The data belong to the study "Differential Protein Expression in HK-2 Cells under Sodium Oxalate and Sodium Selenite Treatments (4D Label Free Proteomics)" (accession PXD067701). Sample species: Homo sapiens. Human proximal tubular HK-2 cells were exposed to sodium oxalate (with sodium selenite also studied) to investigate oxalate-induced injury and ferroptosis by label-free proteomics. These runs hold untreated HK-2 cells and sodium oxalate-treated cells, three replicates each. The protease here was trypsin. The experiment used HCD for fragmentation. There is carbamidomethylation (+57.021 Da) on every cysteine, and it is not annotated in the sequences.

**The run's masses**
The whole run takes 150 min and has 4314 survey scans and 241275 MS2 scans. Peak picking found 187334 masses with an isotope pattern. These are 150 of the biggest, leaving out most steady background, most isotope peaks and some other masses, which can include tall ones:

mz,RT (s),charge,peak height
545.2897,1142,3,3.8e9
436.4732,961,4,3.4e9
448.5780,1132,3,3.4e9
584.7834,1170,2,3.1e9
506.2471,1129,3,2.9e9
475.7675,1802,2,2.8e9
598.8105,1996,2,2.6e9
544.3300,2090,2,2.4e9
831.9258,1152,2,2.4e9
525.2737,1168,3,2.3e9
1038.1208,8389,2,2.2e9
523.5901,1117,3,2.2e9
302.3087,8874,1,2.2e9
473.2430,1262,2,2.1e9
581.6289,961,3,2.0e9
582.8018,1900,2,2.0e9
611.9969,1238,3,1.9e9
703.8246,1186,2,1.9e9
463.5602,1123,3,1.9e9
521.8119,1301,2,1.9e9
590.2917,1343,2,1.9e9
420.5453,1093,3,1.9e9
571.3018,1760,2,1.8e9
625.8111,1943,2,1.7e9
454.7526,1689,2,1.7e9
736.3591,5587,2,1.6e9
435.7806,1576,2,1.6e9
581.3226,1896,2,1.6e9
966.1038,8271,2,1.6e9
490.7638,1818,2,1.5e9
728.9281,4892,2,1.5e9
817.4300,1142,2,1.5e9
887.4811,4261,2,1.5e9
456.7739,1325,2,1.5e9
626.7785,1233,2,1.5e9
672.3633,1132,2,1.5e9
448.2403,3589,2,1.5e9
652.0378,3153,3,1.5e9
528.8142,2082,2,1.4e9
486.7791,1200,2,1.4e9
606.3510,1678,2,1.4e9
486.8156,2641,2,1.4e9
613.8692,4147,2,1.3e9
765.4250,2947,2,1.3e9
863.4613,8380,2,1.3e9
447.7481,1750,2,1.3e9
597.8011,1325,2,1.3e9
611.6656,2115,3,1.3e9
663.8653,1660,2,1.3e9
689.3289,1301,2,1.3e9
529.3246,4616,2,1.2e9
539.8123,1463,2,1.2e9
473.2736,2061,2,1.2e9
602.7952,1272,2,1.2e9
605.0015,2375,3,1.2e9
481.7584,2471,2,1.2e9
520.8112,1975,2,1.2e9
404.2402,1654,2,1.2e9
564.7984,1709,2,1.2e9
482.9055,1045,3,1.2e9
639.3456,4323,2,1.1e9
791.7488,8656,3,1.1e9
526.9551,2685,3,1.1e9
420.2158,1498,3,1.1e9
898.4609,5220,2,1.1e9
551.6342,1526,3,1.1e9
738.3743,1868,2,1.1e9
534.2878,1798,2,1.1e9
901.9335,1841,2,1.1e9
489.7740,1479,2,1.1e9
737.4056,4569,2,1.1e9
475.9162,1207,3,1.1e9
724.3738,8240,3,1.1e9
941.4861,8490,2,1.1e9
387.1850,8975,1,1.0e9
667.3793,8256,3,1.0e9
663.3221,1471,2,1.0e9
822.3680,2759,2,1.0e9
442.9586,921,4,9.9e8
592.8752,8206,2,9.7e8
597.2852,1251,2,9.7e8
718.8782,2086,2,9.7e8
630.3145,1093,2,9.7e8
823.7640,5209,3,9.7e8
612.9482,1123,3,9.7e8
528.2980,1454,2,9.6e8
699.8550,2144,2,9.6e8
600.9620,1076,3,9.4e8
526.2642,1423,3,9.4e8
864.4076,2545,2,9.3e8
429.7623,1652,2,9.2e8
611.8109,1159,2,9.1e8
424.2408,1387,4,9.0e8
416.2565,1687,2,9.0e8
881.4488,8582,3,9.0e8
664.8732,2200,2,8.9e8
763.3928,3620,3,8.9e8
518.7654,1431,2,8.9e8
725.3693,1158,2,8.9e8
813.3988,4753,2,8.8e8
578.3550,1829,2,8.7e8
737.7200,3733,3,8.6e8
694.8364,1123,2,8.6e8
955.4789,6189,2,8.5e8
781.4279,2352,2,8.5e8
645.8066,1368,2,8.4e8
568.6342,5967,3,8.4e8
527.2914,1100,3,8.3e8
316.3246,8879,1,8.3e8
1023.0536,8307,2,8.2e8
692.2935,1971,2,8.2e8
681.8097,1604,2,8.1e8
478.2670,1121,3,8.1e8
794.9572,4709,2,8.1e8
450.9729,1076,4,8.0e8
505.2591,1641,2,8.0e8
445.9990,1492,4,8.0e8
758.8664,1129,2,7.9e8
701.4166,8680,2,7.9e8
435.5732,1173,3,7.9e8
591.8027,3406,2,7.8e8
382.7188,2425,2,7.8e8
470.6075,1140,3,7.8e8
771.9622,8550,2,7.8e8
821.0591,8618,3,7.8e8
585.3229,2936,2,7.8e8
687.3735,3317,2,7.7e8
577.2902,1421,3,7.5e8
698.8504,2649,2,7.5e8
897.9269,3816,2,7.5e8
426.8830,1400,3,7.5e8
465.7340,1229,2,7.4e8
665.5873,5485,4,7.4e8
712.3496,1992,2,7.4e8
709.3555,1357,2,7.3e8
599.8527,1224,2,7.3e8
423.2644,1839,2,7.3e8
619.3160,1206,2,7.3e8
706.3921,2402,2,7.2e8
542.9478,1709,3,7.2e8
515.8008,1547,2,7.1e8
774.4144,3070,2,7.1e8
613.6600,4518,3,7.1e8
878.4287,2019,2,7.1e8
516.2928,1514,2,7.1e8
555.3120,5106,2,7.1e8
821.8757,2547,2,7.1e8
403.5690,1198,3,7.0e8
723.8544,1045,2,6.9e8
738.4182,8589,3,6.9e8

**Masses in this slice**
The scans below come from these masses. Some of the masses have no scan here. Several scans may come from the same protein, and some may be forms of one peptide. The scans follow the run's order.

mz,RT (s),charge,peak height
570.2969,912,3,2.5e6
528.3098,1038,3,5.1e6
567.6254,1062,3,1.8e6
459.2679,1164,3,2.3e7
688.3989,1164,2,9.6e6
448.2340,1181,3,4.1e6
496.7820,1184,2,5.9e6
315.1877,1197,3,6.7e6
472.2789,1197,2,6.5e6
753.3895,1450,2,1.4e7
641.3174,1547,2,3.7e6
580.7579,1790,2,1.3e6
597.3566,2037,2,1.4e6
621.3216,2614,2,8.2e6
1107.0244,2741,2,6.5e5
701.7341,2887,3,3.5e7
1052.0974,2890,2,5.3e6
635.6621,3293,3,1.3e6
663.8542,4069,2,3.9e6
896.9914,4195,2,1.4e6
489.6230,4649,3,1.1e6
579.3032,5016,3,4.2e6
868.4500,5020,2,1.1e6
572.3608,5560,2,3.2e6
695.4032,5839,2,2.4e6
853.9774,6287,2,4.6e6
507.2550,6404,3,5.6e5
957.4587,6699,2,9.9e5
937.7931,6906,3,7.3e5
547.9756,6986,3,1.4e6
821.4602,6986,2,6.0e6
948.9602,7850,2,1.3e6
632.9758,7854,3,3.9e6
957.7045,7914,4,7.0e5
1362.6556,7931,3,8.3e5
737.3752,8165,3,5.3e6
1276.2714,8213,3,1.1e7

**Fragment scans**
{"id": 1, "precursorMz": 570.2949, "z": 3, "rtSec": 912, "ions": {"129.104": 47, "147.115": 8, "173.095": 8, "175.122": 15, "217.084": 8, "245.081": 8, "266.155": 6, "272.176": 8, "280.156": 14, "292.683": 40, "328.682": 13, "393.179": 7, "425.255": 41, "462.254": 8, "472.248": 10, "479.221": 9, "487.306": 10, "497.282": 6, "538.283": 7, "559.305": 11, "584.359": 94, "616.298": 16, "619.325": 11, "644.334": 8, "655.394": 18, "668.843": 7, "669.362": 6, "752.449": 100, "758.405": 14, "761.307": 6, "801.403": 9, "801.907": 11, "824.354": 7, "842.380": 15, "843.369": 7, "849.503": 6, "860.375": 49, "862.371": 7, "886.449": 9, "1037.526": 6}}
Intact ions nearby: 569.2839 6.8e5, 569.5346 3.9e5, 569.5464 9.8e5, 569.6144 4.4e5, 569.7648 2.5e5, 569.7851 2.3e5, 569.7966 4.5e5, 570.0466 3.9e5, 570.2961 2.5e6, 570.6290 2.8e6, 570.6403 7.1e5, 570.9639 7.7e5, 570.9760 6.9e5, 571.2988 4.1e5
Annotated peaks: 175.122 -> y1 +R, 272.176 -> y2 +P, 487.306 -> y4 +SK, 584.359 -> y5 +P, 292.683 -> y5²⁺, 655.394 -> y6 +A, 752.449 -> y7 +P, 849.503 -> y8 +P, 425.255 -> y8²⁺, 497.282 -> y10²⁺ +SG, 619.325 -> y12²⁺ +DE, 668.843 -> y13²⁺ +V, 245.081 -> b2 +DE, 472.248 -> b4 +KV, 860.375 -> b8, 479.221 -> b9²⁺ +P, 393.179 -> b7-H2O²⁺, 217.084 -> a2, 266.155 -> PPA internal
Proposed sequence: DEKVDESGPPAPSKPR
Confidence: near certain, 99%
Source protein: Sister chromatid cohesion protein PDS5 homolog A (PDS5A, Q29RF7)

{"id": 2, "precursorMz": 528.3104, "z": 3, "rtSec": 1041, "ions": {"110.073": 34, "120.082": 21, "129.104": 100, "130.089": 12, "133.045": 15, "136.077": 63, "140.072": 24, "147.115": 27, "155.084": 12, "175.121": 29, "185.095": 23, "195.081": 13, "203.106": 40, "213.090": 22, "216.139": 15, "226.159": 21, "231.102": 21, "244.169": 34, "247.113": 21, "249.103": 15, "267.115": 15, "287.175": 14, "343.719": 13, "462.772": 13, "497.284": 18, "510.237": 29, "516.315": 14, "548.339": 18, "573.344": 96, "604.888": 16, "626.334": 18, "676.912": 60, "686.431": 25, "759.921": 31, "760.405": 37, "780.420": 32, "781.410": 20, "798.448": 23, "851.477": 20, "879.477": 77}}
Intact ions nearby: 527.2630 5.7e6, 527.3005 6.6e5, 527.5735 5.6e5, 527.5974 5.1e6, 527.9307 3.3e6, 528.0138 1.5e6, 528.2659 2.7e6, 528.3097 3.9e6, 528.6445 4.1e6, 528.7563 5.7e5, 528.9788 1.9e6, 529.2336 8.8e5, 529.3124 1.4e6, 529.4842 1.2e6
Annotated peaks: 147.115 -> y1 +K, 244.169 -> y2 +P, 573.344 -> y6, 287.175 -> y6²⁺, 686.431 -> y7 +I, 343.719 -> y7²⁺, 548.339 -> y11²⁺, 604.888 -> y12²⁺ +I, 676.912 -> y14²⁺ +GS, 231.102 -> b2 +ET, 129.104 -> y1-H2O, 130.089 -> y1-NH3, 226.159 -> y2-H2O, 213.090 -> b2-H2O, 626.334 -> b6-H2O, 780.420 -> b8-H2O, 879.477 -> b9-H2O, 497.284 -> b10-NH3²⁺, 203.106 -> a2, 155.084 -> PG internal, 216.139 -> SK internal
Proposed sequence: ETGSIRPGVIGGSKPK
Confidence: near certain, 99%
Source protein: Paired box protein Pax-8 (PAX8, Q06710)

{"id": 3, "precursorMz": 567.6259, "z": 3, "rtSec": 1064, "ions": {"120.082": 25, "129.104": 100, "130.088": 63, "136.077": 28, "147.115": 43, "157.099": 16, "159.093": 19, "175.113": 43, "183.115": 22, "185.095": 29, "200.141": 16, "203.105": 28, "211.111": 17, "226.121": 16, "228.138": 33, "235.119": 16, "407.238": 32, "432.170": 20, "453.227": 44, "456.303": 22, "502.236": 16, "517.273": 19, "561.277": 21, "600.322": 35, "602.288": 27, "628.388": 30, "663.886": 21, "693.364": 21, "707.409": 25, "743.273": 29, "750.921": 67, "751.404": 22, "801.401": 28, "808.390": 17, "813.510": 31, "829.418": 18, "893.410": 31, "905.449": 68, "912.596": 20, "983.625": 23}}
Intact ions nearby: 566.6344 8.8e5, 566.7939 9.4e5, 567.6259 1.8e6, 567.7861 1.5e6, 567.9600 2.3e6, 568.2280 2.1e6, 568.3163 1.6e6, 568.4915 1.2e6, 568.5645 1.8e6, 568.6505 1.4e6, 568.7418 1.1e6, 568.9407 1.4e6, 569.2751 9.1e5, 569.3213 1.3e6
Annotated peaks: 147.115 -> y1 +K, 602.288 -> y5, 801.401 -> y15²⁺, 129.104 -> y1-H2O, 130.088 -> y1-NH3, 226.121 -> b3-H2O
Proposed sequence: VSGAVEGKEELPDENK
Confidence: toss-up, 45%
Other possibilities: something else (toss-up, 55%)
Source protein: Caveolae-associated protein 2 (CAVIN2, O95810), if the peptide is right

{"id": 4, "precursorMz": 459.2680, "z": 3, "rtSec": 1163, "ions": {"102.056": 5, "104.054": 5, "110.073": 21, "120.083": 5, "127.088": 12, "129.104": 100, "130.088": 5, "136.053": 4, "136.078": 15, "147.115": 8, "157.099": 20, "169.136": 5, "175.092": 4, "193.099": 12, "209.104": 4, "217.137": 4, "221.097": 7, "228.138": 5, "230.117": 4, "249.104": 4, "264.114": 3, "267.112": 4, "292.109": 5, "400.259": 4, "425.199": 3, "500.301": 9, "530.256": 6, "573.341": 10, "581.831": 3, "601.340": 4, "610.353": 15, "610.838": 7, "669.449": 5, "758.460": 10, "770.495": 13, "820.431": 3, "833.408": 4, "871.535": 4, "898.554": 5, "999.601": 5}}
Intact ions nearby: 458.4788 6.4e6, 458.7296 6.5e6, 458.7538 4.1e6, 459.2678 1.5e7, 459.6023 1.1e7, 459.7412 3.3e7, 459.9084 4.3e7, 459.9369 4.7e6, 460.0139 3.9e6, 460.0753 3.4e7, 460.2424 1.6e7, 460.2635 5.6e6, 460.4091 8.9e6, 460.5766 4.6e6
Annotated peaks: 147.115 -> y1 +K, 400.259 -> y4 +PGV, 669.449 -> y6 +LR, 770.495 -> y7 +T, 898.554 -> y8 +Q, 999.601 -> y9 +T, 500.301 -> y9²⁺, 581.831 -> y10²⁺ +Y, 610.353 -> y11²⁺ +G, 157.099 -> b2 +GV, 820.431 -> b8, 130.088 -> y1-NH3, 601.340 -> y11-H2O²⁺, 129.104 -> a2, 230.117 -> TQ internal, 136.078 -> immonium Y
Proposed sequence: GVGYTQTLRPGVK
Confidence: near certain, 99%
Source protein: Non-selective voltage-gated ion channel VDAC2 (VDAC2, P45880)

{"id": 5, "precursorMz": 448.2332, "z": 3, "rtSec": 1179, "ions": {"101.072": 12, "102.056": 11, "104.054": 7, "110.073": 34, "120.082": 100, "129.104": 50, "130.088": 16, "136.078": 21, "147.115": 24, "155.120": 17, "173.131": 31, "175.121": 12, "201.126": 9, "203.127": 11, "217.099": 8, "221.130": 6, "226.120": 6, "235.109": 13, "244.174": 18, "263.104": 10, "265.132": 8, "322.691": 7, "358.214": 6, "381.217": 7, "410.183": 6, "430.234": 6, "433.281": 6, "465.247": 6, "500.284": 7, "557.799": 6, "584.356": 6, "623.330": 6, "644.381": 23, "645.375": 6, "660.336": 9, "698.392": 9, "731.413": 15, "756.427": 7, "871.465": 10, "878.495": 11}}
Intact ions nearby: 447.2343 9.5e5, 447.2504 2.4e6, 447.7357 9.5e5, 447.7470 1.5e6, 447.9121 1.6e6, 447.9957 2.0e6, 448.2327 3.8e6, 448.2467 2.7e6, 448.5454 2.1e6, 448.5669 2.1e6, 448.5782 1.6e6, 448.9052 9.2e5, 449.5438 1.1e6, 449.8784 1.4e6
Annotated peaks: 147.115 -> y1 +K, 433.281 -> y4 +TGK, 644.381 -> y6 +PN, 322.691 -> y6²⁺, 731.413 -> y7 +S, 878.495 -> y8 +F, 263.104 -> b2 +FD, 129.104 -> y1-H2O, 130.088 -> y1-NH3, 235.109 -> a2, 120.082 -> immonium F
Proposed sequence: FDTTFSPNTGKK
Confidence: very likely, 90%
Source protein: Non-selective voltage-gated ion channel VDAC2 (VDAC2, P45880)

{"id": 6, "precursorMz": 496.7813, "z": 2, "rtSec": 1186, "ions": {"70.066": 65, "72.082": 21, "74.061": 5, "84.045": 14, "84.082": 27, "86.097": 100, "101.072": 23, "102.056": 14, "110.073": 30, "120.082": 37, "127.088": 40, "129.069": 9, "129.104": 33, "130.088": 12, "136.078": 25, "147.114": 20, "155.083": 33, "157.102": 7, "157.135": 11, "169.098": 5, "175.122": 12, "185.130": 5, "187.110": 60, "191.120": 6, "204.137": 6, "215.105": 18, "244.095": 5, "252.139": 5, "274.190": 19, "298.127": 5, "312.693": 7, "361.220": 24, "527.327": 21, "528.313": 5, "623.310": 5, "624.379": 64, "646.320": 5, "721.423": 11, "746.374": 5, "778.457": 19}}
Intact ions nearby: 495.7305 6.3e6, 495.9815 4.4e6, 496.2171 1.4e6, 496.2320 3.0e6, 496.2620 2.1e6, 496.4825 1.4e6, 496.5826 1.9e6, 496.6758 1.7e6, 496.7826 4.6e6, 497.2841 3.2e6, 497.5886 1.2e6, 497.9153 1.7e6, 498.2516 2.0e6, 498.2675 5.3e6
Annotated peaks: 147.114 -> y1 +K, 527.327 -> y5, 624.379 -> y6 +P, 312.693 -> y6²⁺, 361.220 -> y7²⁺ +P, 778.457 -> y8 +G, 215.105 -> b2 +DV, 129.104 -> y1-H2O, 130.088 -> y1-NH3, 187.110 -> a2, 127.088 -> GP-CO internal, 155.083 -> GP internal, 252.139 -> GPP internal, 70.066 -> immonium P, 72.082 -> immonium V, 84.082 -> immonium K-NH3
Proposed sequence: DVGPPPPVSK
Confidence: near certain, 99%
Source protein: Pyruvate dehydrogenase protein X component, mitochondrial (PDHX, O00330)

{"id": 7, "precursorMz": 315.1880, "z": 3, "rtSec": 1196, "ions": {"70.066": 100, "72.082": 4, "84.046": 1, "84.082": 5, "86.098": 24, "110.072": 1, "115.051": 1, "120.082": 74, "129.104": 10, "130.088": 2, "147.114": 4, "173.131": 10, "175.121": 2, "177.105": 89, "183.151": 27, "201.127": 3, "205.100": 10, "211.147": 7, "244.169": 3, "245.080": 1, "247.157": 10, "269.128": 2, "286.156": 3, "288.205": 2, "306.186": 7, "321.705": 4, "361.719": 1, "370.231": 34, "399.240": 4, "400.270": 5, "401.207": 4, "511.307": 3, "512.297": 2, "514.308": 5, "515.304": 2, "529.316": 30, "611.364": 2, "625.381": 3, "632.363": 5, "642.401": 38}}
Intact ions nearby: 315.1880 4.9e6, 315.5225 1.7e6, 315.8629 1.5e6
Annotated peaks: 147.114 -> y1 +K, 244.169 -> y2 +P, 400.270 -> y3 +R, 529.316 -> y4 +E, 642.401 -> y5 +L, 321.705 -> y5²⁺, 370.231 -> y6²⁺ +P, 247.157 -> y6³⁺, 205.100 -> b2 +GF, 129.104 -> y1-H2O, 130.088 -> y1-NH3, 511.307 -> y4-H2O, 361.719 -> y6-NH3²⁺, 177.105 -> a2, 183.151 -> PL-CO internal, 211.147 -> PL internal, 286.156 -> ER internal, 399.240 -> LER internal, 70.066 -> immonium P, 84.046 -> immonium E-H2O, 84.082 -> immonium K-NH3, 86.098 -> immonium L/I, 120.082 -> immonium F
Proposed sequence: GFPLERPK
Confidence: near certain, 99%
Source protein: Citrate synthase, mitochondrial (CS, O75390)

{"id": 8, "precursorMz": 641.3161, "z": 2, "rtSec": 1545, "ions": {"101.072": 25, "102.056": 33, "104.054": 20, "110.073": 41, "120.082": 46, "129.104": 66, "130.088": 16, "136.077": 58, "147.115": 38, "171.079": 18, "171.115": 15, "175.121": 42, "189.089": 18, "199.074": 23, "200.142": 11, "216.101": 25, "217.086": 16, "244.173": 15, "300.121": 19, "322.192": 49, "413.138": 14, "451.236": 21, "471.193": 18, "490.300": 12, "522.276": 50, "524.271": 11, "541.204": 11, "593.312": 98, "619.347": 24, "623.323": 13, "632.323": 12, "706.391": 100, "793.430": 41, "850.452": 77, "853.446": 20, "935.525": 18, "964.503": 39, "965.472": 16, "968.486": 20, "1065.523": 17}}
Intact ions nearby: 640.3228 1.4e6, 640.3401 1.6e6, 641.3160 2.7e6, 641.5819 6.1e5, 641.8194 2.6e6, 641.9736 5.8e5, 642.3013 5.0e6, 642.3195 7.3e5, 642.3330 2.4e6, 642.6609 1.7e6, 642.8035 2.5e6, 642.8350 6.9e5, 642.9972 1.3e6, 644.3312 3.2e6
Annotated peaks: 175.121 -> y1 +R, 322.192 -> y2 +F, 451.236 -> y3 +E, 522.276 -> y4 +A, 593.312 -> y5 +A, 706.391 -> y6 +L, 793.430 -> y7 +S, 850.452 -> y8 +G, 964.503 -> y9 +N, 217.086 -> b2 +ES, 524.271 -> y10-H2O²⁺, 199.074 -> b2-H2O, 300.121 -> b3-H2O, 471.193 -> b5-H2O, 102.056 -> a1, 189.089 -> a2, 216.101 -> TN internal, 120.082 -> immonium F
Proposed sequence: ESTNGSLAAEFR
Confidence: near certain, 99%
Source protein: Signal transducer and activator of transcription 1-alpha/beta (STAT1, P42224)

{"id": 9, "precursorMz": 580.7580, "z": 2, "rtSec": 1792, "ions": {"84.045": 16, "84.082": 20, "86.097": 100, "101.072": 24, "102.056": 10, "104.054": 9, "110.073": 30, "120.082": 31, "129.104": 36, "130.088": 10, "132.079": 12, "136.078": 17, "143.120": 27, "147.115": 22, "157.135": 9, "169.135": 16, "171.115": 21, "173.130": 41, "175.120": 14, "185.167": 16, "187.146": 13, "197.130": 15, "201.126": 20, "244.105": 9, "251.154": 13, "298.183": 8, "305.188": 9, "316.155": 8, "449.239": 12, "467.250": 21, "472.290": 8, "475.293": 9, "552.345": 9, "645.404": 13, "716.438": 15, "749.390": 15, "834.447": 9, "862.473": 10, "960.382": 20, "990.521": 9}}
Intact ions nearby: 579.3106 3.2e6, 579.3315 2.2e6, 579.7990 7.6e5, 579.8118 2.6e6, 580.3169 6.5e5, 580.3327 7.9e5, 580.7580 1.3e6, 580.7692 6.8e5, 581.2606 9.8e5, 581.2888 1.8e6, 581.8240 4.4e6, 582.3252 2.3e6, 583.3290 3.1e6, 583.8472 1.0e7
Annotated peaks: nothing assigned
Proposed sequence: no peptide assigned

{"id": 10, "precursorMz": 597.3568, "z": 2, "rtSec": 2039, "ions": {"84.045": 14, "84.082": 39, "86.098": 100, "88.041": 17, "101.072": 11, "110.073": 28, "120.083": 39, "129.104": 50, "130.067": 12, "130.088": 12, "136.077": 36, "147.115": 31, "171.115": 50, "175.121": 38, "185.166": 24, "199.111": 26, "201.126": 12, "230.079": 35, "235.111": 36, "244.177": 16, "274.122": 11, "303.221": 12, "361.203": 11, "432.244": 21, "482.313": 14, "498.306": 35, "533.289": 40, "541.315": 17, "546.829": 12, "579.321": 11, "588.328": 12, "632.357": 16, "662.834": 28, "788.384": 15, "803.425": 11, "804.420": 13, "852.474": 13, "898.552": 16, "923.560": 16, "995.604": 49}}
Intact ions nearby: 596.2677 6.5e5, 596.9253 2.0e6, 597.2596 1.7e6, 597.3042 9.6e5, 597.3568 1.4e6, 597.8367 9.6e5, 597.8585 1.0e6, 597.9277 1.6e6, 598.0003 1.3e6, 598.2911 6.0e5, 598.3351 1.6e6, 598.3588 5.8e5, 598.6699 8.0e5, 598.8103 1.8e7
Annotated peaks: 147.115 -> y1 +K, 898.552 -> y8, 995.604 -> y9 +P, 498.306 -> y9²⁺, 546.829 -> y10²⁺ +P, 199.111 -> b2 +TP, 579.321 -> b6, 129.104 -> y1-H2O, 130.088 -> y1-NH3, 171.115 -> a2, 84.045 -> immonium Q-NH3, 84.082 -> immonium K-NH3, 86.098 -> immonium L/I, 101.072 -> immonium Q
Proposed sequence: TPPPSVLQLNK
Confidence: near certain, 99%
Source protein: Tensin-3 (TNS3, Q68CZ2)

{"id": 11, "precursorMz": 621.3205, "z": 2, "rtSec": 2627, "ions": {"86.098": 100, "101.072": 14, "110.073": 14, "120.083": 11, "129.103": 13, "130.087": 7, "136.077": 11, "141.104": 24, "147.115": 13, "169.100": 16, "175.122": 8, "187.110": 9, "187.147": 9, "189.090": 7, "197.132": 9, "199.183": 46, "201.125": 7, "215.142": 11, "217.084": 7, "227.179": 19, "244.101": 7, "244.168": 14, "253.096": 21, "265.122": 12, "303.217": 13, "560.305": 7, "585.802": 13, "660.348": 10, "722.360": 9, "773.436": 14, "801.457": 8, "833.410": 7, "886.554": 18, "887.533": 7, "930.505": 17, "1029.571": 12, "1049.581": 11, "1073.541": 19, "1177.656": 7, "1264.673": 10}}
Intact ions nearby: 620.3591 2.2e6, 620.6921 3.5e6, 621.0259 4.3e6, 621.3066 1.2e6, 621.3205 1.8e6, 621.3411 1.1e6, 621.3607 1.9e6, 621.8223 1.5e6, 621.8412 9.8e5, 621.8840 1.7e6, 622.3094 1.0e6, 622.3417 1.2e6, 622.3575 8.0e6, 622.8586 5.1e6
Annotated peaks: 1073.541 -> y10, 585.802 -> y11²⁺ +P, 169.100 -> b2 +AP, 141.104 -> a2, 86.098 -> immonium L/I, 110.073 -> immonium H, 120.083 -> immonium F
Proposed sequence: APPTTATAFDHL
Confidence: long shot, 25%
Other possibilities: KVLDSFSNGM(+15.99)K (long shot, 5%); something else (likely, 70%)
Source protein: Paired box protein Pax-8 (PAX8, Q06710), if the peptide is right

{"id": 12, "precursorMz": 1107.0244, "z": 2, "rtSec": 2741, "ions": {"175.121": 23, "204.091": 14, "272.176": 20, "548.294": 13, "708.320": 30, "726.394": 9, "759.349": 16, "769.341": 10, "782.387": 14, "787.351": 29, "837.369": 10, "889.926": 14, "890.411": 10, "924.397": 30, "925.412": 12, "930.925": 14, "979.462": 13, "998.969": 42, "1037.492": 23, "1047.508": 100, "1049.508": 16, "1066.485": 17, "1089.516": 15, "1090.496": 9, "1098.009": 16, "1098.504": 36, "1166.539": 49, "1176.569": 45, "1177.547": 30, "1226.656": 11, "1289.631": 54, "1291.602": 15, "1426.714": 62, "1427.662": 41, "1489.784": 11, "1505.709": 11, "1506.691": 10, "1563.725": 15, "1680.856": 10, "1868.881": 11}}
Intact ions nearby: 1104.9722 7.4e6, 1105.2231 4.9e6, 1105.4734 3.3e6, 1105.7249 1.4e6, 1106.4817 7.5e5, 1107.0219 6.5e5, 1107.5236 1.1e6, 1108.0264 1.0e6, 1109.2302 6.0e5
Annotated peaks: 175.121 -> y1 +R, 548.294 -> y4 +PFE, 708.320 -> y5 +C, 837.369 -> y6 +E, 1047.508 -> y8 +PL, 1176.569 -> y9 +E, 1289.631 -> y10 +L, 1426.714 -> y11 +H, 1563.725 -> y12 +H, 782.387 -> y12²⁺, 889.926 -> y14²⁺ +SQ, 998.969 -> y16²⁺ +AF, 787.351 -> b7, 924.397 -> b8 +H, 1037.492 -> b9 +L, 1166.539 -> b10 +E, 1505.709 -> b13 +PLE, 769.341 -> b7-H2O, 759.349 -> a7, 1098.009 -> p-H2O²⁺, 1098.504 -> p-NH3²⁺
Proposed sequence: TDAFSQHHLEPLECPFER
Confidence: near certain, 99%
Source protein: Paired box protein Pax-8 (PAX8, Q06710)

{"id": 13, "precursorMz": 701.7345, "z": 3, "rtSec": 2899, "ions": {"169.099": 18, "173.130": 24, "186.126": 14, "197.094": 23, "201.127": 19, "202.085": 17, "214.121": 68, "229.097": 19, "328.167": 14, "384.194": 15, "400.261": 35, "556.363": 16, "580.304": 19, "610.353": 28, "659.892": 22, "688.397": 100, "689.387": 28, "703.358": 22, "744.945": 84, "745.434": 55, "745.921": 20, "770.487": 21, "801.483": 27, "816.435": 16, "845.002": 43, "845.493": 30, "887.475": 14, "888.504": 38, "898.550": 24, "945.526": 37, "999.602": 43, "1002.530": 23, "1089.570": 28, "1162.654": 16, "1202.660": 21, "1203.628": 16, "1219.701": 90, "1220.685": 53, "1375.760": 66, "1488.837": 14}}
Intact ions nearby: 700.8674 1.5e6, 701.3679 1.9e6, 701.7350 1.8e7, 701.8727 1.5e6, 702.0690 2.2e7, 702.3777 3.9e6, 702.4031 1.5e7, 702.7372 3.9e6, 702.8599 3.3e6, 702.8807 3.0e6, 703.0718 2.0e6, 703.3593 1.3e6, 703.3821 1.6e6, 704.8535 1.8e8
Against scan 4, this peptide measures about 727.40 Da heavier. The peaks in common include scan 4's y4, y7, y8, y9 and y11²⁺. Moved by the same mass, divided by the ion's charge: that scan's y10²⁺ to 945.526 (y18²⁺ here).
Annotated peaks: 400.261 -> y4, 556.363 -> y5 +R, 770.487 -> y7 +TL, 898.550 -> y8 +Q, 999.602 -> y9 +T, 1162.654 -> y10 +Y, 1219.701 -> y11 +G, 610.353 -> y11²⁺, 659.892 -> y12²⁺ +V, 1375.760 -> y13 +G, 688.397 -> y13²⁺, 1488.837 -> y14 +I, 744.945 -> y14²⁺, 801.483 -> y15²⁺ +L, 845.002 -> y16²⁺ +S, 888.504 -> y17²⁺ +S, 945.526 -> y18²⁺ +N, 1002.530 -> y19²⁺ +N, 214.121 -> b2 +VN, 328.167 -> b3 +N, 1202.660 -> y11-NH3, 197.094 -> b2-NH3, 186.126 -> a2, 173.130 -> SL-CO internal, 201.127 -> SL internal, 202.085 -> NS internal, 229.097 -> NN internal
Proposed sequence: VNNSSLIGVGYTQTLRPGVK
Confidence: near certain, 99%
Source protein: Non-selective voltage-gated ion channel VDAC2 (VDAC2, P45880)

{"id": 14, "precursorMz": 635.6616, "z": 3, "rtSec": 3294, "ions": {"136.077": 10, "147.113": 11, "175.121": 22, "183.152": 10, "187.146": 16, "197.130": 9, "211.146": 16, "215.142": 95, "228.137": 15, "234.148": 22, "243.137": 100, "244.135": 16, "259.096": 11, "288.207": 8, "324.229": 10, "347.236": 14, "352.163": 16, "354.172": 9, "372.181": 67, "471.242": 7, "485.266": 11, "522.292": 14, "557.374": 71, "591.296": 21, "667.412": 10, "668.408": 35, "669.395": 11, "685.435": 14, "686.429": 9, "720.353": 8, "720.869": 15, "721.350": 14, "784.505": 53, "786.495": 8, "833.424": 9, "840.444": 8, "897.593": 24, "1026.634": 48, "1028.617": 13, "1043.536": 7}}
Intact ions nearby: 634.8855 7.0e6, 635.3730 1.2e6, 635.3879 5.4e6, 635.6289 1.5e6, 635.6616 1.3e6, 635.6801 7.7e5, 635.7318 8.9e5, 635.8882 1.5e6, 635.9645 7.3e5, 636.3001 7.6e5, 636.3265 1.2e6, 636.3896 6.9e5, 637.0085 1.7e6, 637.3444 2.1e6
Annotated peaks: 175.121 -> y1 +R, 288.207 -> y2 +I, 352.163 -> b3 +DVH, 136.077 -> immonium Y
Proposed sequence: DVHLPHNYHIDFEIR
Confidence: toss-up, 60%
Other possibilities: something else (toss-up, 40%)
Source protein: FAST kinase domain-containing protein 2, mitochondrial (FASTKD2, Q9NYY8), if the peptide is right

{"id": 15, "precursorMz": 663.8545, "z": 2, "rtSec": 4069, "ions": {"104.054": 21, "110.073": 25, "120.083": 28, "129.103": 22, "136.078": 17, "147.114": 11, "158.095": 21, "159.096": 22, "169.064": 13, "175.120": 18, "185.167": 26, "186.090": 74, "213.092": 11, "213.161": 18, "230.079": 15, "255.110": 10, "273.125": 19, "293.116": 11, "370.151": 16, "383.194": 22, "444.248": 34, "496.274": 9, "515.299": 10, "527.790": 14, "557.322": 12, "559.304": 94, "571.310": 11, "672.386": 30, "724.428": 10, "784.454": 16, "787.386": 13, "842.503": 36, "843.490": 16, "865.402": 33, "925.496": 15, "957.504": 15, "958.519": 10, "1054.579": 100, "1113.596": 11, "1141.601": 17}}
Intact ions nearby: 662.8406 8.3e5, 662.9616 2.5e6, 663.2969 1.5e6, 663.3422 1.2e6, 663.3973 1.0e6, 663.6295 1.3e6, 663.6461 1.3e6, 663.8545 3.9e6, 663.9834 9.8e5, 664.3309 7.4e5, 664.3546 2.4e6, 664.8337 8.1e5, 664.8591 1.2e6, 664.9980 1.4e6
Annotated peaks: 175.120 -> y1 +R, 559.304 -> y4 +PWT, 672.386 -> y5 +I, 842.503 -> y7 +GL, 957.504 -> y8 +D, 1054.579 -> y9 +P, 527.790 -> y9²⁺, 1141.601 -> y10 +S, 571.310 -> y10²⁺, 186.090 -> b2 +NA, 273.125 -> b3 +S, 444.248 -> y3-H2O, 169.064 -> b2-NH3, 255.110 -> b3-H2O, 158.095 -> a2, 383.194 -> PDGL internal, 159.096 -> immonium W
Proposed sequence: NASPDGLIPWTR
Confidence: near certain, 99%
Source protein: Signal transducer and activator of transcription 1-alpha/beta (STAT1, P42224)

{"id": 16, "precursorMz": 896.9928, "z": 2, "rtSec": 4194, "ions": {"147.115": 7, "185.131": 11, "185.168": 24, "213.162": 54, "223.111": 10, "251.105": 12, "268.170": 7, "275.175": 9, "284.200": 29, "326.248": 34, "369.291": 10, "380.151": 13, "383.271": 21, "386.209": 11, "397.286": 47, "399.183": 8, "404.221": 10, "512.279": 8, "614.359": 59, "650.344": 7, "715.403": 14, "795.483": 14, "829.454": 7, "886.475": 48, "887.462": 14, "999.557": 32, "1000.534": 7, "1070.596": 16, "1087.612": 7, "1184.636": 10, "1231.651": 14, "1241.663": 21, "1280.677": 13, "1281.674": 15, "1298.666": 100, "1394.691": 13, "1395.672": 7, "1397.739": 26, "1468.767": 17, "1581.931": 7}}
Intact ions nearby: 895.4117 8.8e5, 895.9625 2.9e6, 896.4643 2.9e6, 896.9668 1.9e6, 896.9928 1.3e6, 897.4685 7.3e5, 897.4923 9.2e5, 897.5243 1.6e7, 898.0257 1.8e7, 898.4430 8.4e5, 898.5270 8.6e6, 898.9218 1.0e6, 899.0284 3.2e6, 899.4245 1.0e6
Annotated peaks: 887.462 -> y7, 1000.534 -> y8 +I, 1231.651 -> y11 +GSS, 1394.691 -> y12 +Y, 268.170 -> b3-H2O
Proposed sequence: VVSIYGSSIDVELQQR
Confidence: very likely, 90%
Source protein: AP-1 complex subunit gamma-1 (AP1G1, O43747)

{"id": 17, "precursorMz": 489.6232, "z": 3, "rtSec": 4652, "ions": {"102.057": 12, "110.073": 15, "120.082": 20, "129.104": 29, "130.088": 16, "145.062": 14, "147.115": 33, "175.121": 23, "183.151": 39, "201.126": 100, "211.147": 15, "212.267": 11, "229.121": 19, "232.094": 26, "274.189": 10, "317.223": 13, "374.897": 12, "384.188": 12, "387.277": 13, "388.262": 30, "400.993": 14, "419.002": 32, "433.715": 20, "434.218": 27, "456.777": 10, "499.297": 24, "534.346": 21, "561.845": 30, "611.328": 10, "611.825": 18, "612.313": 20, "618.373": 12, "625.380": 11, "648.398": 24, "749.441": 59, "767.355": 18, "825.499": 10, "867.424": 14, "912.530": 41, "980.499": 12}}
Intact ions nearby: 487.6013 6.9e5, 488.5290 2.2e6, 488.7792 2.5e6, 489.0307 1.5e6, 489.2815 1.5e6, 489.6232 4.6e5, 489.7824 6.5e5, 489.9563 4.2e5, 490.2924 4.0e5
Annotated peaks: 175.121 -> y1 +R, 387.277 -> y3 +VL, 625.380 -> y5 +TH, 825.499 -> y7 +SL, 912.530 -> y8 +S, 456.777 -> y8²⁺, 561.845 -> y10²⁺ +PL, 618.373 -> y11²⁺ +L, 145.062 -> b2 +SG, 232.094 -> b3 +S, 110.073 -> immonium H
Proposed sequence: SGSLPLSSLTHVLR
Confidence: near certain, 99%
Source protein: Origin recognition complex subunit 2 (ORC2, Q13416)

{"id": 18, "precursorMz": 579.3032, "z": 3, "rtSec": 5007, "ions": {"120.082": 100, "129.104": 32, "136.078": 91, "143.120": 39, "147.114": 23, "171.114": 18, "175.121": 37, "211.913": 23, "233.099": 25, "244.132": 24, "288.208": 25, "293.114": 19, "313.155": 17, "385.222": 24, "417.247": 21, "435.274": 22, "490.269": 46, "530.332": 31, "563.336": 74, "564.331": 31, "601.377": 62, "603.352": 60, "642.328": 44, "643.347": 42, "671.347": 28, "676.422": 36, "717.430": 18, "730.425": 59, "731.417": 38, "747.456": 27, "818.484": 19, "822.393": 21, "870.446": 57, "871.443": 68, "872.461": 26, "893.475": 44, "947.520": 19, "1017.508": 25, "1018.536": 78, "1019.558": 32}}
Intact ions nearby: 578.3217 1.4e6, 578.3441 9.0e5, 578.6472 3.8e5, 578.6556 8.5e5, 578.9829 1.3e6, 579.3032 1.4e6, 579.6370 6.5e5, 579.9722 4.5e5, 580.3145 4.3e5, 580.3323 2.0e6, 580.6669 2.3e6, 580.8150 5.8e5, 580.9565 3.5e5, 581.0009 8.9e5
Annotated peaks: 175.121 -> y1 +R, 435.274 -> y3 +IF, 563.336 -> y4 +Q, 676.422 -> y5 +I, 747.456 -> y6 +A, 818.484 -> y7 +A, 947.520 -> y8 +E, 730.425 -> y6-NH3, 233.099 -> a2, 120.082 -> immonium F
Proposed sequence: MEDDKVAEAAIQIFR
Confidence: near certain, 99%
Source protein: Sister chromatid cohesion protein PDS5 homolog A (PDS5A, Q29RF7)
Likely also present: RLDQELDFILSQQK, 3+, precursor 578.32. Ions: 147.114 -> y1, 385.222 -> b3, 490.269 -> y4, 603.352 -> y5, 642.328 -> b5, 1017.508 -> b8

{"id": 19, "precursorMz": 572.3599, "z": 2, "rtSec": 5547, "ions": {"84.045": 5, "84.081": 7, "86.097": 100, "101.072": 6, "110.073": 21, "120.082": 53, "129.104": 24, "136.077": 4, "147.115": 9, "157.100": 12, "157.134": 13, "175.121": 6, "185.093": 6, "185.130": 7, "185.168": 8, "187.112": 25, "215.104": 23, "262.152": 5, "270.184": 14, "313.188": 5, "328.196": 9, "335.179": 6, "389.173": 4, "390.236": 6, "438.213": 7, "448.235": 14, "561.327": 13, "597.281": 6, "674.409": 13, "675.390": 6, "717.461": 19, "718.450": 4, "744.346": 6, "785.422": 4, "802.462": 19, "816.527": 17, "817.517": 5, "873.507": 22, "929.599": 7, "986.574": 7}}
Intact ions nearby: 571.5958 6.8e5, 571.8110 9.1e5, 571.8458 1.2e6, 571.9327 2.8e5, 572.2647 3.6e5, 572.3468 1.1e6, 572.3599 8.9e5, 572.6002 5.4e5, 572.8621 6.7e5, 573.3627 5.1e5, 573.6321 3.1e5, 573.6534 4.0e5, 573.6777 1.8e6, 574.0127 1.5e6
Annotated peaks: 147.115 -> y1 +K, 390.236 -> y4 +TAA, 717.461 -> y7 +TII, 816.527 -> y8 +V, 929.599 -> y9 +I, 215.104 -> b2 +DV, 328.196 -> b3 +I, 129.104 -> y1-H2O, 187.112 -> a2, 84.081 -> immonium K-NH3, 86.097 -> immonium L/I
Proposed sequence: DVIVTIITAAK
Confidence: near certain, 99%
Source protein: Sister chromatid cohesion protein PDS5 homolog A (PDS5A, Q29RF7)

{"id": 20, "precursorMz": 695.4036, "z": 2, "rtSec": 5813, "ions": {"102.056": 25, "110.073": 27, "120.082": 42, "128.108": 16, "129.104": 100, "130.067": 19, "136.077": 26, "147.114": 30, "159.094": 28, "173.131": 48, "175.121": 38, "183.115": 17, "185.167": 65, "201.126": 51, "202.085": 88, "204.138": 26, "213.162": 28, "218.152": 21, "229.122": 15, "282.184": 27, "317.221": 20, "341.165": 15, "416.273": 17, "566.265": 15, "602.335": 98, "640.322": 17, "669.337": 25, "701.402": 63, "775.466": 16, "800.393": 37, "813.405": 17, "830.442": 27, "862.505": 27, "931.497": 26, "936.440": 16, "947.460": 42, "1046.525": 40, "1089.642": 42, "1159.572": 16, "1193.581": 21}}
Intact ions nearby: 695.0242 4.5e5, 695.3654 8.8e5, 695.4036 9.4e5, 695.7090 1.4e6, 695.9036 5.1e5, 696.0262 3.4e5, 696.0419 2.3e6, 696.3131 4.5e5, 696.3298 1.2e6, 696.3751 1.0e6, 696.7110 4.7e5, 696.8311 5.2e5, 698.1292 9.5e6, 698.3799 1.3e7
Annotated peaks: 147.114 -> y1 +K, 775.466 -> y7, 862.505 -> y8 +S, 1089.642 -> y11 +GGL, 202.085 -> b2 +SN, 129.104 -> y1-H2O
Proposed sequence: SNVGGLSGMILTLK
Confidence: likely, 75%
Other possibilities: something else (long shot, 25%)
Source protein: Zinc phosphodiesterase ELAC protein 2 (ELAC2, Q9BQ52), if the peptide is right

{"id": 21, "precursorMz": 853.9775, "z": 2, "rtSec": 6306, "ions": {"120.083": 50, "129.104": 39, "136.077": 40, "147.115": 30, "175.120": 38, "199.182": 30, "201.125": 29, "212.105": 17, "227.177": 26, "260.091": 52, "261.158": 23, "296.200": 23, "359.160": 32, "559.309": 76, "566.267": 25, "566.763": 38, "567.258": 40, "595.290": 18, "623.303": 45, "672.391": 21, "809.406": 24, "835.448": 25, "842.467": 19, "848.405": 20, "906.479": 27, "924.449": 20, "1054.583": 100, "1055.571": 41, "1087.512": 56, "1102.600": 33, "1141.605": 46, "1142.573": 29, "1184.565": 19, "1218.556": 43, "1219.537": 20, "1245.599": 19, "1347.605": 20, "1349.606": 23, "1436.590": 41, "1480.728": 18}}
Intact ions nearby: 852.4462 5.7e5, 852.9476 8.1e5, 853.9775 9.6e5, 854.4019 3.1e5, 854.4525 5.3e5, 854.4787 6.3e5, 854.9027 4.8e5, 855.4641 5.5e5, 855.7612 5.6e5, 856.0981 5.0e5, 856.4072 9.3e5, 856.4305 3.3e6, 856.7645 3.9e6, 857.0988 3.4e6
Against scan 15, the neutral mass is about 380.25 Da heavier. Shared peaks include that scan's y1, y4, y5, y9 and y10.
Annotated peaks: 175.120 -> y1 +R, 559.309 -> y4 +PWT, 672.391 -> y5 +I, 1054.583 -> y9, 1141.605 -> y10 +S, 1480.728 -> y14, 227.177 -> b2 +LL, 848.405 -> b9-NH3, 199.182 -> a2
Proposed sequence: LLGPNASPDGLIPWTR
Confidence: very likely, 90%
Source protein: Signal transducer and activator of transcription 1-alpha/beta (STAT1, P42224)

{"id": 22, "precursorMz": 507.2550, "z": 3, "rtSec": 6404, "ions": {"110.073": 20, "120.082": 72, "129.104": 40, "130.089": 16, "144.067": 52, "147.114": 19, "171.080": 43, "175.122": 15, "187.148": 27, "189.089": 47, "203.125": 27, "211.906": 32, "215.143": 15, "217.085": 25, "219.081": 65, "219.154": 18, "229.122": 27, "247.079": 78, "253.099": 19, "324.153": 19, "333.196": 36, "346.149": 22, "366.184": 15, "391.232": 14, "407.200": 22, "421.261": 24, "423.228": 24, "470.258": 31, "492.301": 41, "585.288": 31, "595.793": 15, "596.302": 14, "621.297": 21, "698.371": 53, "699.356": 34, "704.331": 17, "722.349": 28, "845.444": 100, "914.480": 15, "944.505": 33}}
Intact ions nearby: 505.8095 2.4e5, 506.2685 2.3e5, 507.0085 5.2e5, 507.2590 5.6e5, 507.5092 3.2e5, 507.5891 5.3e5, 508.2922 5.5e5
Annotated peaks: 147.114 -> y1 +K, 333.196 -> y2 +W, 470.258 -> y3 +H, 585.288 -> y4 +D, 698.371 -> y5 +L, 845.444 -> y6 +F, 423.228 -> y6²⁺, 944.505 -> y7 +V, 595.793 -> y9²⁺ +DM, 217.085 -> b2 +DT, 129.104 -> y1-H2O, 130.089 -> y1-NH3, 189.089 -> a2, 346.149 -> DMV internal, 366.184 -> LDH internal, 110.073 -> immonium H, 120.082 -> immonium F
Proposed sequence: DTLDMVFLDHWK
Confidence: near certain, 99%
Source protein: Catechol O-methyltransferase (COMT, P21964)

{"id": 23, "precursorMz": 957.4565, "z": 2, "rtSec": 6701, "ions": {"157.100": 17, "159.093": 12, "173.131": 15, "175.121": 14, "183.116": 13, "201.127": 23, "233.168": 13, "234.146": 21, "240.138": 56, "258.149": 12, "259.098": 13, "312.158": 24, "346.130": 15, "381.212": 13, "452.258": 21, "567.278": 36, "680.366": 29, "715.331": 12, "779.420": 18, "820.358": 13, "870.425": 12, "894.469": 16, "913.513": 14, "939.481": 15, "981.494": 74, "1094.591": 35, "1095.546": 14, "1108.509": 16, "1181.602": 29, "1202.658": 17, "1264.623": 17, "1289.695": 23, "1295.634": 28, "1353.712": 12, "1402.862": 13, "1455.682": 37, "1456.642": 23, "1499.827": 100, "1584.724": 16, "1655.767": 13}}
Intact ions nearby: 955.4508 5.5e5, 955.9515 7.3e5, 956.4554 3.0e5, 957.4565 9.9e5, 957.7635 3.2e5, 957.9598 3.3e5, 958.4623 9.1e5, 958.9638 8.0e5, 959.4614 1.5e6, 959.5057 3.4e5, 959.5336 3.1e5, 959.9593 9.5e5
Annotated peaks: 234.146 -> y2 +SK, 381.212 -> y3 +F, 452.258 -> y4 +A, 567.278 -> y5 +D, 680.366 -> y6 +L, 779.420 -> y7 +V, 894.469 -> y8 +D, 981.494 -> y9 +S, 1094.591 -> y10 +L, 1181.602 -> y11 +S, 1295.634 -> y12 +N, 1455.682 -> y13 +C, 1584.724 -> y14 +E, 201.127 -> b2 +LS, 183.116 -> b2-H2O, 312.158 -> b3-H2O, 173.131 -> a2
Proposed sequence: LSEECNSLSDVLDAFSK
Confidence: near certain, 99%
Source protein: FAST kinase domain-containing protein 2, mitochondrial (FASTKD2, Q9NYY8)

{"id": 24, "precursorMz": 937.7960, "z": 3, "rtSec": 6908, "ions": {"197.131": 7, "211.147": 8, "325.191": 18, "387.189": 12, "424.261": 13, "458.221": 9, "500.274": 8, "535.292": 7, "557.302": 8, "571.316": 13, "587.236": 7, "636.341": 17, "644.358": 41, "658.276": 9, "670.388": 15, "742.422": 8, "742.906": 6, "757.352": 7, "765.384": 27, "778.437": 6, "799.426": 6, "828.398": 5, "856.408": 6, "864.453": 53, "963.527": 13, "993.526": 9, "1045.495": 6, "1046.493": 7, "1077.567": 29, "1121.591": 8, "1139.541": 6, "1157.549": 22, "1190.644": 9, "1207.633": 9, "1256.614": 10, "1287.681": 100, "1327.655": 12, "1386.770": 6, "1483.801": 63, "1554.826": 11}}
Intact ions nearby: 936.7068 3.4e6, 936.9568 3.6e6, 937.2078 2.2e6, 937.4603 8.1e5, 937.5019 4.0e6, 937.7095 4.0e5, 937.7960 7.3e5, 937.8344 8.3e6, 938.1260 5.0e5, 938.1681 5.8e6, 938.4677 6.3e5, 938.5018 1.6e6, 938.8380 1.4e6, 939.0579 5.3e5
Annotated peaks: 325.191 -> y5²⁺, 864.453 -> y7 +SQ, 963.527 -> y8 +V, 1327.655 -> y11 +YNS, 387.189 -> b4
Proposed sequence: ADSLVEGTSSRYSMYNSVSQKLM(+15.99)AK(+43.01)
Confidence: long shot, 20%
Other possibilities: ADSLVEGTSSRYSMYNSVSQK(+43.01)LM(+15.99)AK (long shot, 15%); something else (likely, 65%)
Source protein: Cap-specific mRNA (nucleoside-2'-O-)-methyltransferase 1 (CMTR1, Q8N1G2), if the peptide is right

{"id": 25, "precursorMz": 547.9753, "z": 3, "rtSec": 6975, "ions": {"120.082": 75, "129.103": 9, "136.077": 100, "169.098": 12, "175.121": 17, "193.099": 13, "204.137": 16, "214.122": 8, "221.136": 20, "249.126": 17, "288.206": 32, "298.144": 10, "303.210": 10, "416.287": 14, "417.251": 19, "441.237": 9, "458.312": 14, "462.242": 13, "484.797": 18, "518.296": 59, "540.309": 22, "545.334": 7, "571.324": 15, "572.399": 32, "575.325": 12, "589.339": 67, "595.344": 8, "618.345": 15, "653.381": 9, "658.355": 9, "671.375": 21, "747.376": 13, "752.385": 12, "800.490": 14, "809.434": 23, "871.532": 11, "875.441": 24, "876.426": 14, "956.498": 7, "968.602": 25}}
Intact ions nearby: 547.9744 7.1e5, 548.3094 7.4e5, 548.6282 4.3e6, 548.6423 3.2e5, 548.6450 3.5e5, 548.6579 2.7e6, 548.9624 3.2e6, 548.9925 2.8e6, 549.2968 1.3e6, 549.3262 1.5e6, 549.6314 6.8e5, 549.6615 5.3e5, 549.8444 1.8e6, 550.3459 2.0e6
Annotated peaks: 175.121 -> y1 +R, 288.206 -> y2 +L, 458.312 -> y4 +GL, 618.345 -> y5 +C, 747.376 -> y6 +E, 876.426 -> y7 +E, 540.309 -> b5, 653.381 -> b6 +L
Proposed sequence: LPDTLLLEECGLLR
Confidence: near certain, 99%
Source protein: Catechol O-methyltransferase (COMT, P21964)

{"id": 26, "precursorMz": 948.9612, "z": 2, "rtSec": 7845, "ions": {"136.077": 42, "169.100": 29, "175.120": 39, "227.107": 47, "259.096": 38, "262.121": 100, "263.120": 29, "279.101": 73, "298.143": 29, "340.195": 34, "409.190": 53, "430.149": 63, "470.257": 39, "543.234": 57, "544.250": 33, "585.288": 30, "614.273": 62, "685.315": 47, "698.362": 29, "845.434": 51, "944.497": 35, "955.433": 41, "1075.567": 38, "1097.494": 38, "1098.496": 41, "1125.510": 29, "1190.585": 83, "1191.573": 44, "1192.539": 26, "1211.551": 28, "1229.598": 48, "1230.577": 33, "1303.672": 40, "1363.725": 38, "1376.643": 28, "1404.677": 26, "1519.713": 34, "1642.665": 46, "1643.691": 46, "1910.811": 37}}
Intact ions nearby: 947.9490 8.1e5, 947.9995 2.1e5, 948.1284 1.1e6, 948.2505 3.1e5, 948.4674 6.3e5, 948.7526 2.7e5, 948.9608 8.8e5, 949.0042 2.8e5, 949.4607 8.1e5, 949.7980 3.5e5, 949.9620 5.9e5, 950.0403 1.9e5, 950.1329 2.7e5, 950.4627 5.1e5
Compared with scan 22, the neutral mass is about 377.16 Da heavier. Recurring here: that scan's y3, y4, y5, y6 and y7.
Annotated peaks: 470.257 -> y3 +HWK, 585.288 -> y4 +D, 698.362 -> y5 +L, 845.434 -> y6 +F, 944.497 -> y7 +V, 1075.567 -> y8 +M, 1190.585 -> y9 +D, 1303.672 -> y10 +L, 1404.677 -> y11 +T, 1519.713 -> y12 +D, 279.101 -> b2 +YD, 136.077 -> immonium Y
Proposed sequence: YDVDTLDMVFLDHWK
Confidence: near certain, 99%
Source protein: Catechol O-methyltransferase (COMT, P21964)

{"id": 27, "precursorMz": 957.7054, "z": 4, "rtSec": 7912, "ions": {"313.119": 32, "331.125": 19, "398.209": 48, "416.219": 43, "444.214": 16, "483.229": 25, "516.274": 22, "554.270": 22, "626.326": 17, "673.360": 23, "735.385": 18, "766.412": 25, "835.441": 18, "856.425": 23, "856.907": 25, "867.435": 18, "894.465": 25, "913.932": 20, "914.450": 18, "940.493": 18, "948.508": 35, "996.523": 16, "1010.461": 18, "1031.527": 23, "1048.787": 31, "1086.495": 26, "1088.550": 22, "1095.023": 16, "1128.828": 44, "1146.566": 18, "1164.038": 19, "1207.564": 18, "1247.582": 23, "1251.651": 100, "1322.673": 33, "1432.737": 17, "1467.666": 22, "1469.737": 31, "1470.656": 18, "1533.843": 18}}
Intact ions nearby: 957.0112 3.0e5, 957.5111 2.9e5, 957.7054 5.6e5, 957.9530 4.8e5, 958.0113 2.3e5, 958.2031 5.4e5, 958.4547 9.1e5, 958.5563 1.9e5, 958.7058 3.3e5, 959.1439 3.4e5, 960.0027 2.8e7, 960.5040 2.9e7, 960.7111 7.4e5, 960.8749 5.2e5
Annotated peaks: 766.412 -> y6, 894.465 -> y7 +Q, 1031.527 -> y8 +H, 516.274 -> y8²⁺, 1146.566 -> y9 +D, 1247.582 -> y10 +T, 1467.666 -> y12 +GY, 856.425 -> y14²⁺ +ML, 1470.656 -> y24²⁺, 331.125 -> b4, 444.214 -> b5 +I, 313.119 -> b4-H2O, 483.229 -> b6-H2O
Proposed sequence: EGSGIGAIDSNLDWSHNFTNMLGYTDHQFTELTR via the M+1 peak
Confidence: likely, 75%
Other possibilities: EGSGIGAIDSNLDWSHNFTN(+0.98)MLGYTDHQFTELTR (long shot, 10%); something else (long shot, 15%)
Source protein: Citrate synthase, mitochondrial (CS, O75390)

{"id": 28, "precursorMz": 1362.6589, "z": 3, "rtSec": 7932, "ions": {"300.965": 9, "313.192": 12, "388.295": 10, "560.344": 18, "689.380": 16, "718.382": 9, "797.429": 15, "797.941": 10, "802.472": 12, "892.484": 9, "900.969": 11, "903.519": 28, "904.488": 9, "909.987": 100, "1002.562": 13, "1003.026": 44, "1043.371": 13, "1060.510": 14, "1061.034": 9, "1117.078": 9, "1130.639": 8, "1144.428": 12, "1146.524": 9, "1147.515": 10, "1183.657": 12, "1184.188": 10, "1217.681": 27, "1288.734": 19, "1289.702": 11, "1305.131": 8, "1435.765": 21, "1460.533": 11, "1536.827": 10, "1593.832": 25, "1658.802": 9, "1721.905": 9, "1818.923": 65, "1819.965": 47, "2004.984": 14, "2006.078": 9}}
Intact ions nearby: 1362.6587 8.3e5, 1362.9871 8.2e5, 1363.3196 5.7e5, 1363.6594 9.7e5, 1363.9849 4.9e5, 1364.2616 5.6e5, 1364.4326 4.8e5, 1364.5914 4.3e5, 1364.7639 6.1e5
Annotated peaks: 388.295 -> y3 +KLK, 560.344 -> y5 +GD, 689.380 -> y6 +E, 802.472 -> y7 +L, 903.519 -> y8 +T, 1130.639 -> y10 +QV, 1217.681 -> y11 +S, 1288.734 -> y12 +A, 1435.765 -> y13 +F, 718.382 -> y13²⁺, 1536.827 -> y14 +T, 1593.832 -> y15 +G, 797.429 -> y15²⁺, 1721.905 -> y16 +Q, 909.987 -> y17²⁺ +P, 1003.026 -> y18²⁺ +W, 1117.078 -> y20²⁺ +LD, 313.192 -> b3 +QAI, 900.969 -> y17-H2O²⁺, 1043.371 -> b9-NH3, 1144.428 -> b10-NH3, 1460.533 -> b13-NH3
Proposed sequence: QAIDDDCNQTGQMTAGFLDWPQGTFASQVTLEGDKLK
Confidence: very likely, 90%
Source protein: Electron transfer flavoprotein subunit beta (ETFB, P38117)

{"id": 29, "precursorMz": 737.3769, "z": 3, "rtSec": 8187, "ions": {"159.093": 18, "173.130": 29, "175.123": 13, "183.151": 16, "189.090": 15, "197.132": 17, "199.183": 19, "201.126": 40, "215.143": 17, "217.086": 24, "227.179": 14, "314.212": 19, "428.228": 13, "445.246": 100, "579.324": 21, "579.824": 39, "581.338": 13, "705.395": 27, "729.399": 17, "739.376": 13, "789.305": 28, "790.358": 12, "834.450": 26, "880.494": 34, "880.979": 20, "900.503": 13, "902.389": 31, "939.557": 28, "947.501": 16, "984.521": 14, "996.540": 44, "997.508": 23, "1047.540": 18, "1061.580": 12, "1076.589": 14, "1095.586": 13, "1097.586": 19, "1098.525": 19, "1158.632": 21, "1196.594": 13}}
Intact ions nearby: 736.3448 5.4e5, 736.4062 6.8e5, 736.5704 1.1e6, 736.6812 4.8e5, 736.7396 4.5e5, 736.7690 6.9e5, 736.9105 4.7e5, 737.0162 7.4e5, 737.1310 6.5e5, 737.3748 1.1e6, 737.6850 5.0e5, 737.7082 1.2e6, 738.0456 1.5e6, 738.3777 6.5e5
Annotated peaks: 445.246 -> y4, 705.395 -> y6 +FI, 834.450 -> y7 +E, 947.501 -> y8 +L, 581.338 -> b6-H2O, 201.126 -> a2
Proposed sequence: LDSLGLCSVSCALEFIPNSK
Confidence: toss-up, 60%
Other possibilities: something else (toss-up, 40%)
Source protein: Translational activator of cytochrome c oxidase 1 (TACO1, Q9BSH4), if the peptide is right

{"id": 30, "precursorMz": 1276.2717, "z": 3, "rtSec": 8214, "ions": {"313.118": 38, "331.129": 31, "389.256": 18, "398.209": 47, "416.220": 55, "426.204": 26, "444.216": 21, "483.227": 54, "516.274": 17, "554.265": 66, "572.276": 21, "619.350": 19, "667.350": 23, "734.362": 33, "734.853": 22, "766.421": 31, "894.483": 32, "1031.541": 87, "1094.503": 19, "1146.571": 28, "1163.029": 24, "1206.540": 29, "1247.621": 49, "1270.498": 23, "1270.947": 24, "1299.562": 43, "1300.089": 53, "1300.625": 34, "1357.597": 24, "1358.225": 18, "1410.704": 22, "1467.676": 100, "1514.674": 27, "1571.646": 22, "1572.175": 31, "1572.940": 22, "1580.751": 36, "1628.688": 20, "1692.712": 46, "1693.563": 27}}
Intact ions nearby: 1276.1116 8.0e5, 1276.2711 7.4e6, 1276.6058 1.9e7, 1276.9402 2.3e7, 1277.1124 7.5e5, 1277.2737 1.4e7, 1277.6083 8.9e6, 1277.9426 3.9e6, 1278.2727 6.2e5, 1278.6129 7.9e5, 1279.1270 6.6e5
Annotated peaks: 389.256 -> y3 +LTR, 619.350 -> y5 +TE, 766.421 -> y6 +F, 894.483 -> y7 +Q, 1031.541 -> y8 +H, 516.274 -> y8²⁺, 1146.571 -> y9 +D, 1247.621 -> y10 +T, 734.362 -> y12²⁺ +GY, 331.129 -> b4, 444.216 -> b5 +I, 572.276 -> b7 +GA, 313.118 -> b4-H2O, 426.204 -> b5-H2O, 483.227 -> b6-H2O, 554.265 -> b7-H2O, 667.350 -> b8-H2O, 416.220 -> a5
Proposed sequence: EGSGIGAIDSNLDWSHNFTNMLGYTDHQFTELTR
Confidence: very likely, 90%
Source protein: Citrate synthase, mitochondrial (CS, O75390)

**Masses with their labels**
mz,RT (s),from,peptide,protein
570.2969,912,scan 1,DEKVDESGPPAPSKPR,PDS5A
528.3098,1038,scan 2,ETGSIRPGVIGGSKPK,PAX8
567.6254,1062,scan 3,VSGAVEGKEELPDENK (only a guess),"CAVIN2, if the peptide is right"
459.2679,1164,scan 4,GVGYTQTLRPGVK,VDAC2
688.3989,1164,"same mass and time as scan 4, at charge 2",GVGYTQTLRPGVK,VDAC2
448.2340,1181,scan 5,FDTTFSPNTGKK,VDAC2
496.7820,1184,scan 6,DVGPPPPVSK,PDHX
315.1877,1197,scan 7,GFPLERPK,CS
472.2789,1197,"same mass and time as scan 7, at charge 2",GFPLERPK,CS
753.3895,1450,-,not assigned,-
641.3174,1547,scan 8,ESTNGSLAAEFR,STAT1
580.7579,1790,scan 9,not assigned,-
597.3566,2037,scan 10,TPPPSVLQLNK,TNS3
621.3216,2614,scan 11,APPTTATAFDHL (only a guess),"PAX8, if the peptide is right"
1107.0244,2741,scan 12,TDAFSQHHLEPLECPFER,PAX8
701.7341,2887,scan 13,VNNSSLIGVGYTQTLRPGVK,VDAC2
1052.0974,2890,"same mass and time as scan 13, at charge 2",VNNSSLIGVGYTQTLRPGVK,VDAC2
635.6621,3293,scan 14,DVHLPHNYHIDFEIR (uncertain),"FASTKD2, if the peptide is right"
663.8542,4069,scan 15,NASPDGLIPWTR,STAT1
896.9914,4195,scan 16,VVSIYGSSIDVELQQR,AP1G1
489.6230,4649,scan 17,SGSLPLSSLTHVLR,ORC2
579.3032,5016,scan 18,MEDDKVAEAAIQIFR,PDS5A
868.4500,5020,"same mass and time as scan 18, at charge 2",MEDDKVAEAAIQIFR,PDS5A
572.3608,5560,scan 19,DVIVTIITAAK,PDS5A
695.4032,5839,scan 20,SNVGGLSGMILTLK (uncertain),"ELAC2, if the peptide is right"
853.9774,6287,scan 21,LLGPNASPDGLIPWTR,STAT1
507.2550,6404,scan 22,DTLDMVFLDHWK,COMT
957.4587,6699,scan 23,LSEECNSLSDVLDAFSK,FASTKD2
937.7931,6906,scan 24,ADSLVEGTSSRYSMYNSVSQKLM(+15.99)AK(+43.01) (only a guess),"CMTR1, if the peptide is right"
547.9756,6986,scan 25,LPDTLLLEECGLLR,COMT
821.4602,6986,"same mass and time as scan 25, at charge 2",LPDTLLLEECGLLR,COMT
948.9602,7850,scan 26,YDVDTLDMVFLDHWK,COMT
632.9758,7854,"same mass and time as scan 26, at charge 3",YDVDTLDMVFLDHWK,COMT
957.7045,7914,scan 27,EGSGIGAIDSNLDWSHNFTNMLGYTDHQFTELTR via the M+1 peak (uncertain),CS
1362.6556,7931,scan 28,QAIDDDCNQTGQMTAGFLDWPQGTFASQVTLEGDKLK,ETFB
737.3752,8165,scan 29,LDSLGLCSVSCALEFIPNSK (uncertain),"TACO1, if the peptide is right"
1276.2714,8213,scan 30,EGSGIGAIDSNLDWSHNFTNMLGYTDHQFTELTR,CS

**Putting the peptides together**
- Scans 1, 18 and 19: 3 peptides of Sister chromatid cohesion protein PDS5 homolog A (PDS5A, Q29RF7). These scans cover residues 379-389, 689-703 and 1254-1269 of its 1337 residues.
- Scans 2 and 12: 2 peptides of Paired box protein Pax-8 (PAX8, Q06710). These scans cover residues 67-82 and 225-242 of its 450 residues. Scan 11 may belong here too.
- Scans 4, 5 and 13: 3 peptides of Non-selective voltage-gated ion channel VDAC2 (VDAC2, P45880). These scans cover residues 110-121 and 248-267 of its 294 residues.
- Scans 7, 27 and 30: 2 peptides of Citrate synthase, mitochondrial (CS, O75390). These scans cover residues 223-256 and 443-450 of its 466 residues.
- Scans 8, 15 and 21: 3 peptides of Signal transducer and activator of transcription 1-alpha/beta (STAT1, P42224). These scans cover residues 394-405 and 526-541 of its 750 residues.
- Scans 22, 25 and 26: 3 peptides of Catechol O-methyltransferase (COMT, P21964). These scans cover residues 180-194 and 198-211 of its 271 residues.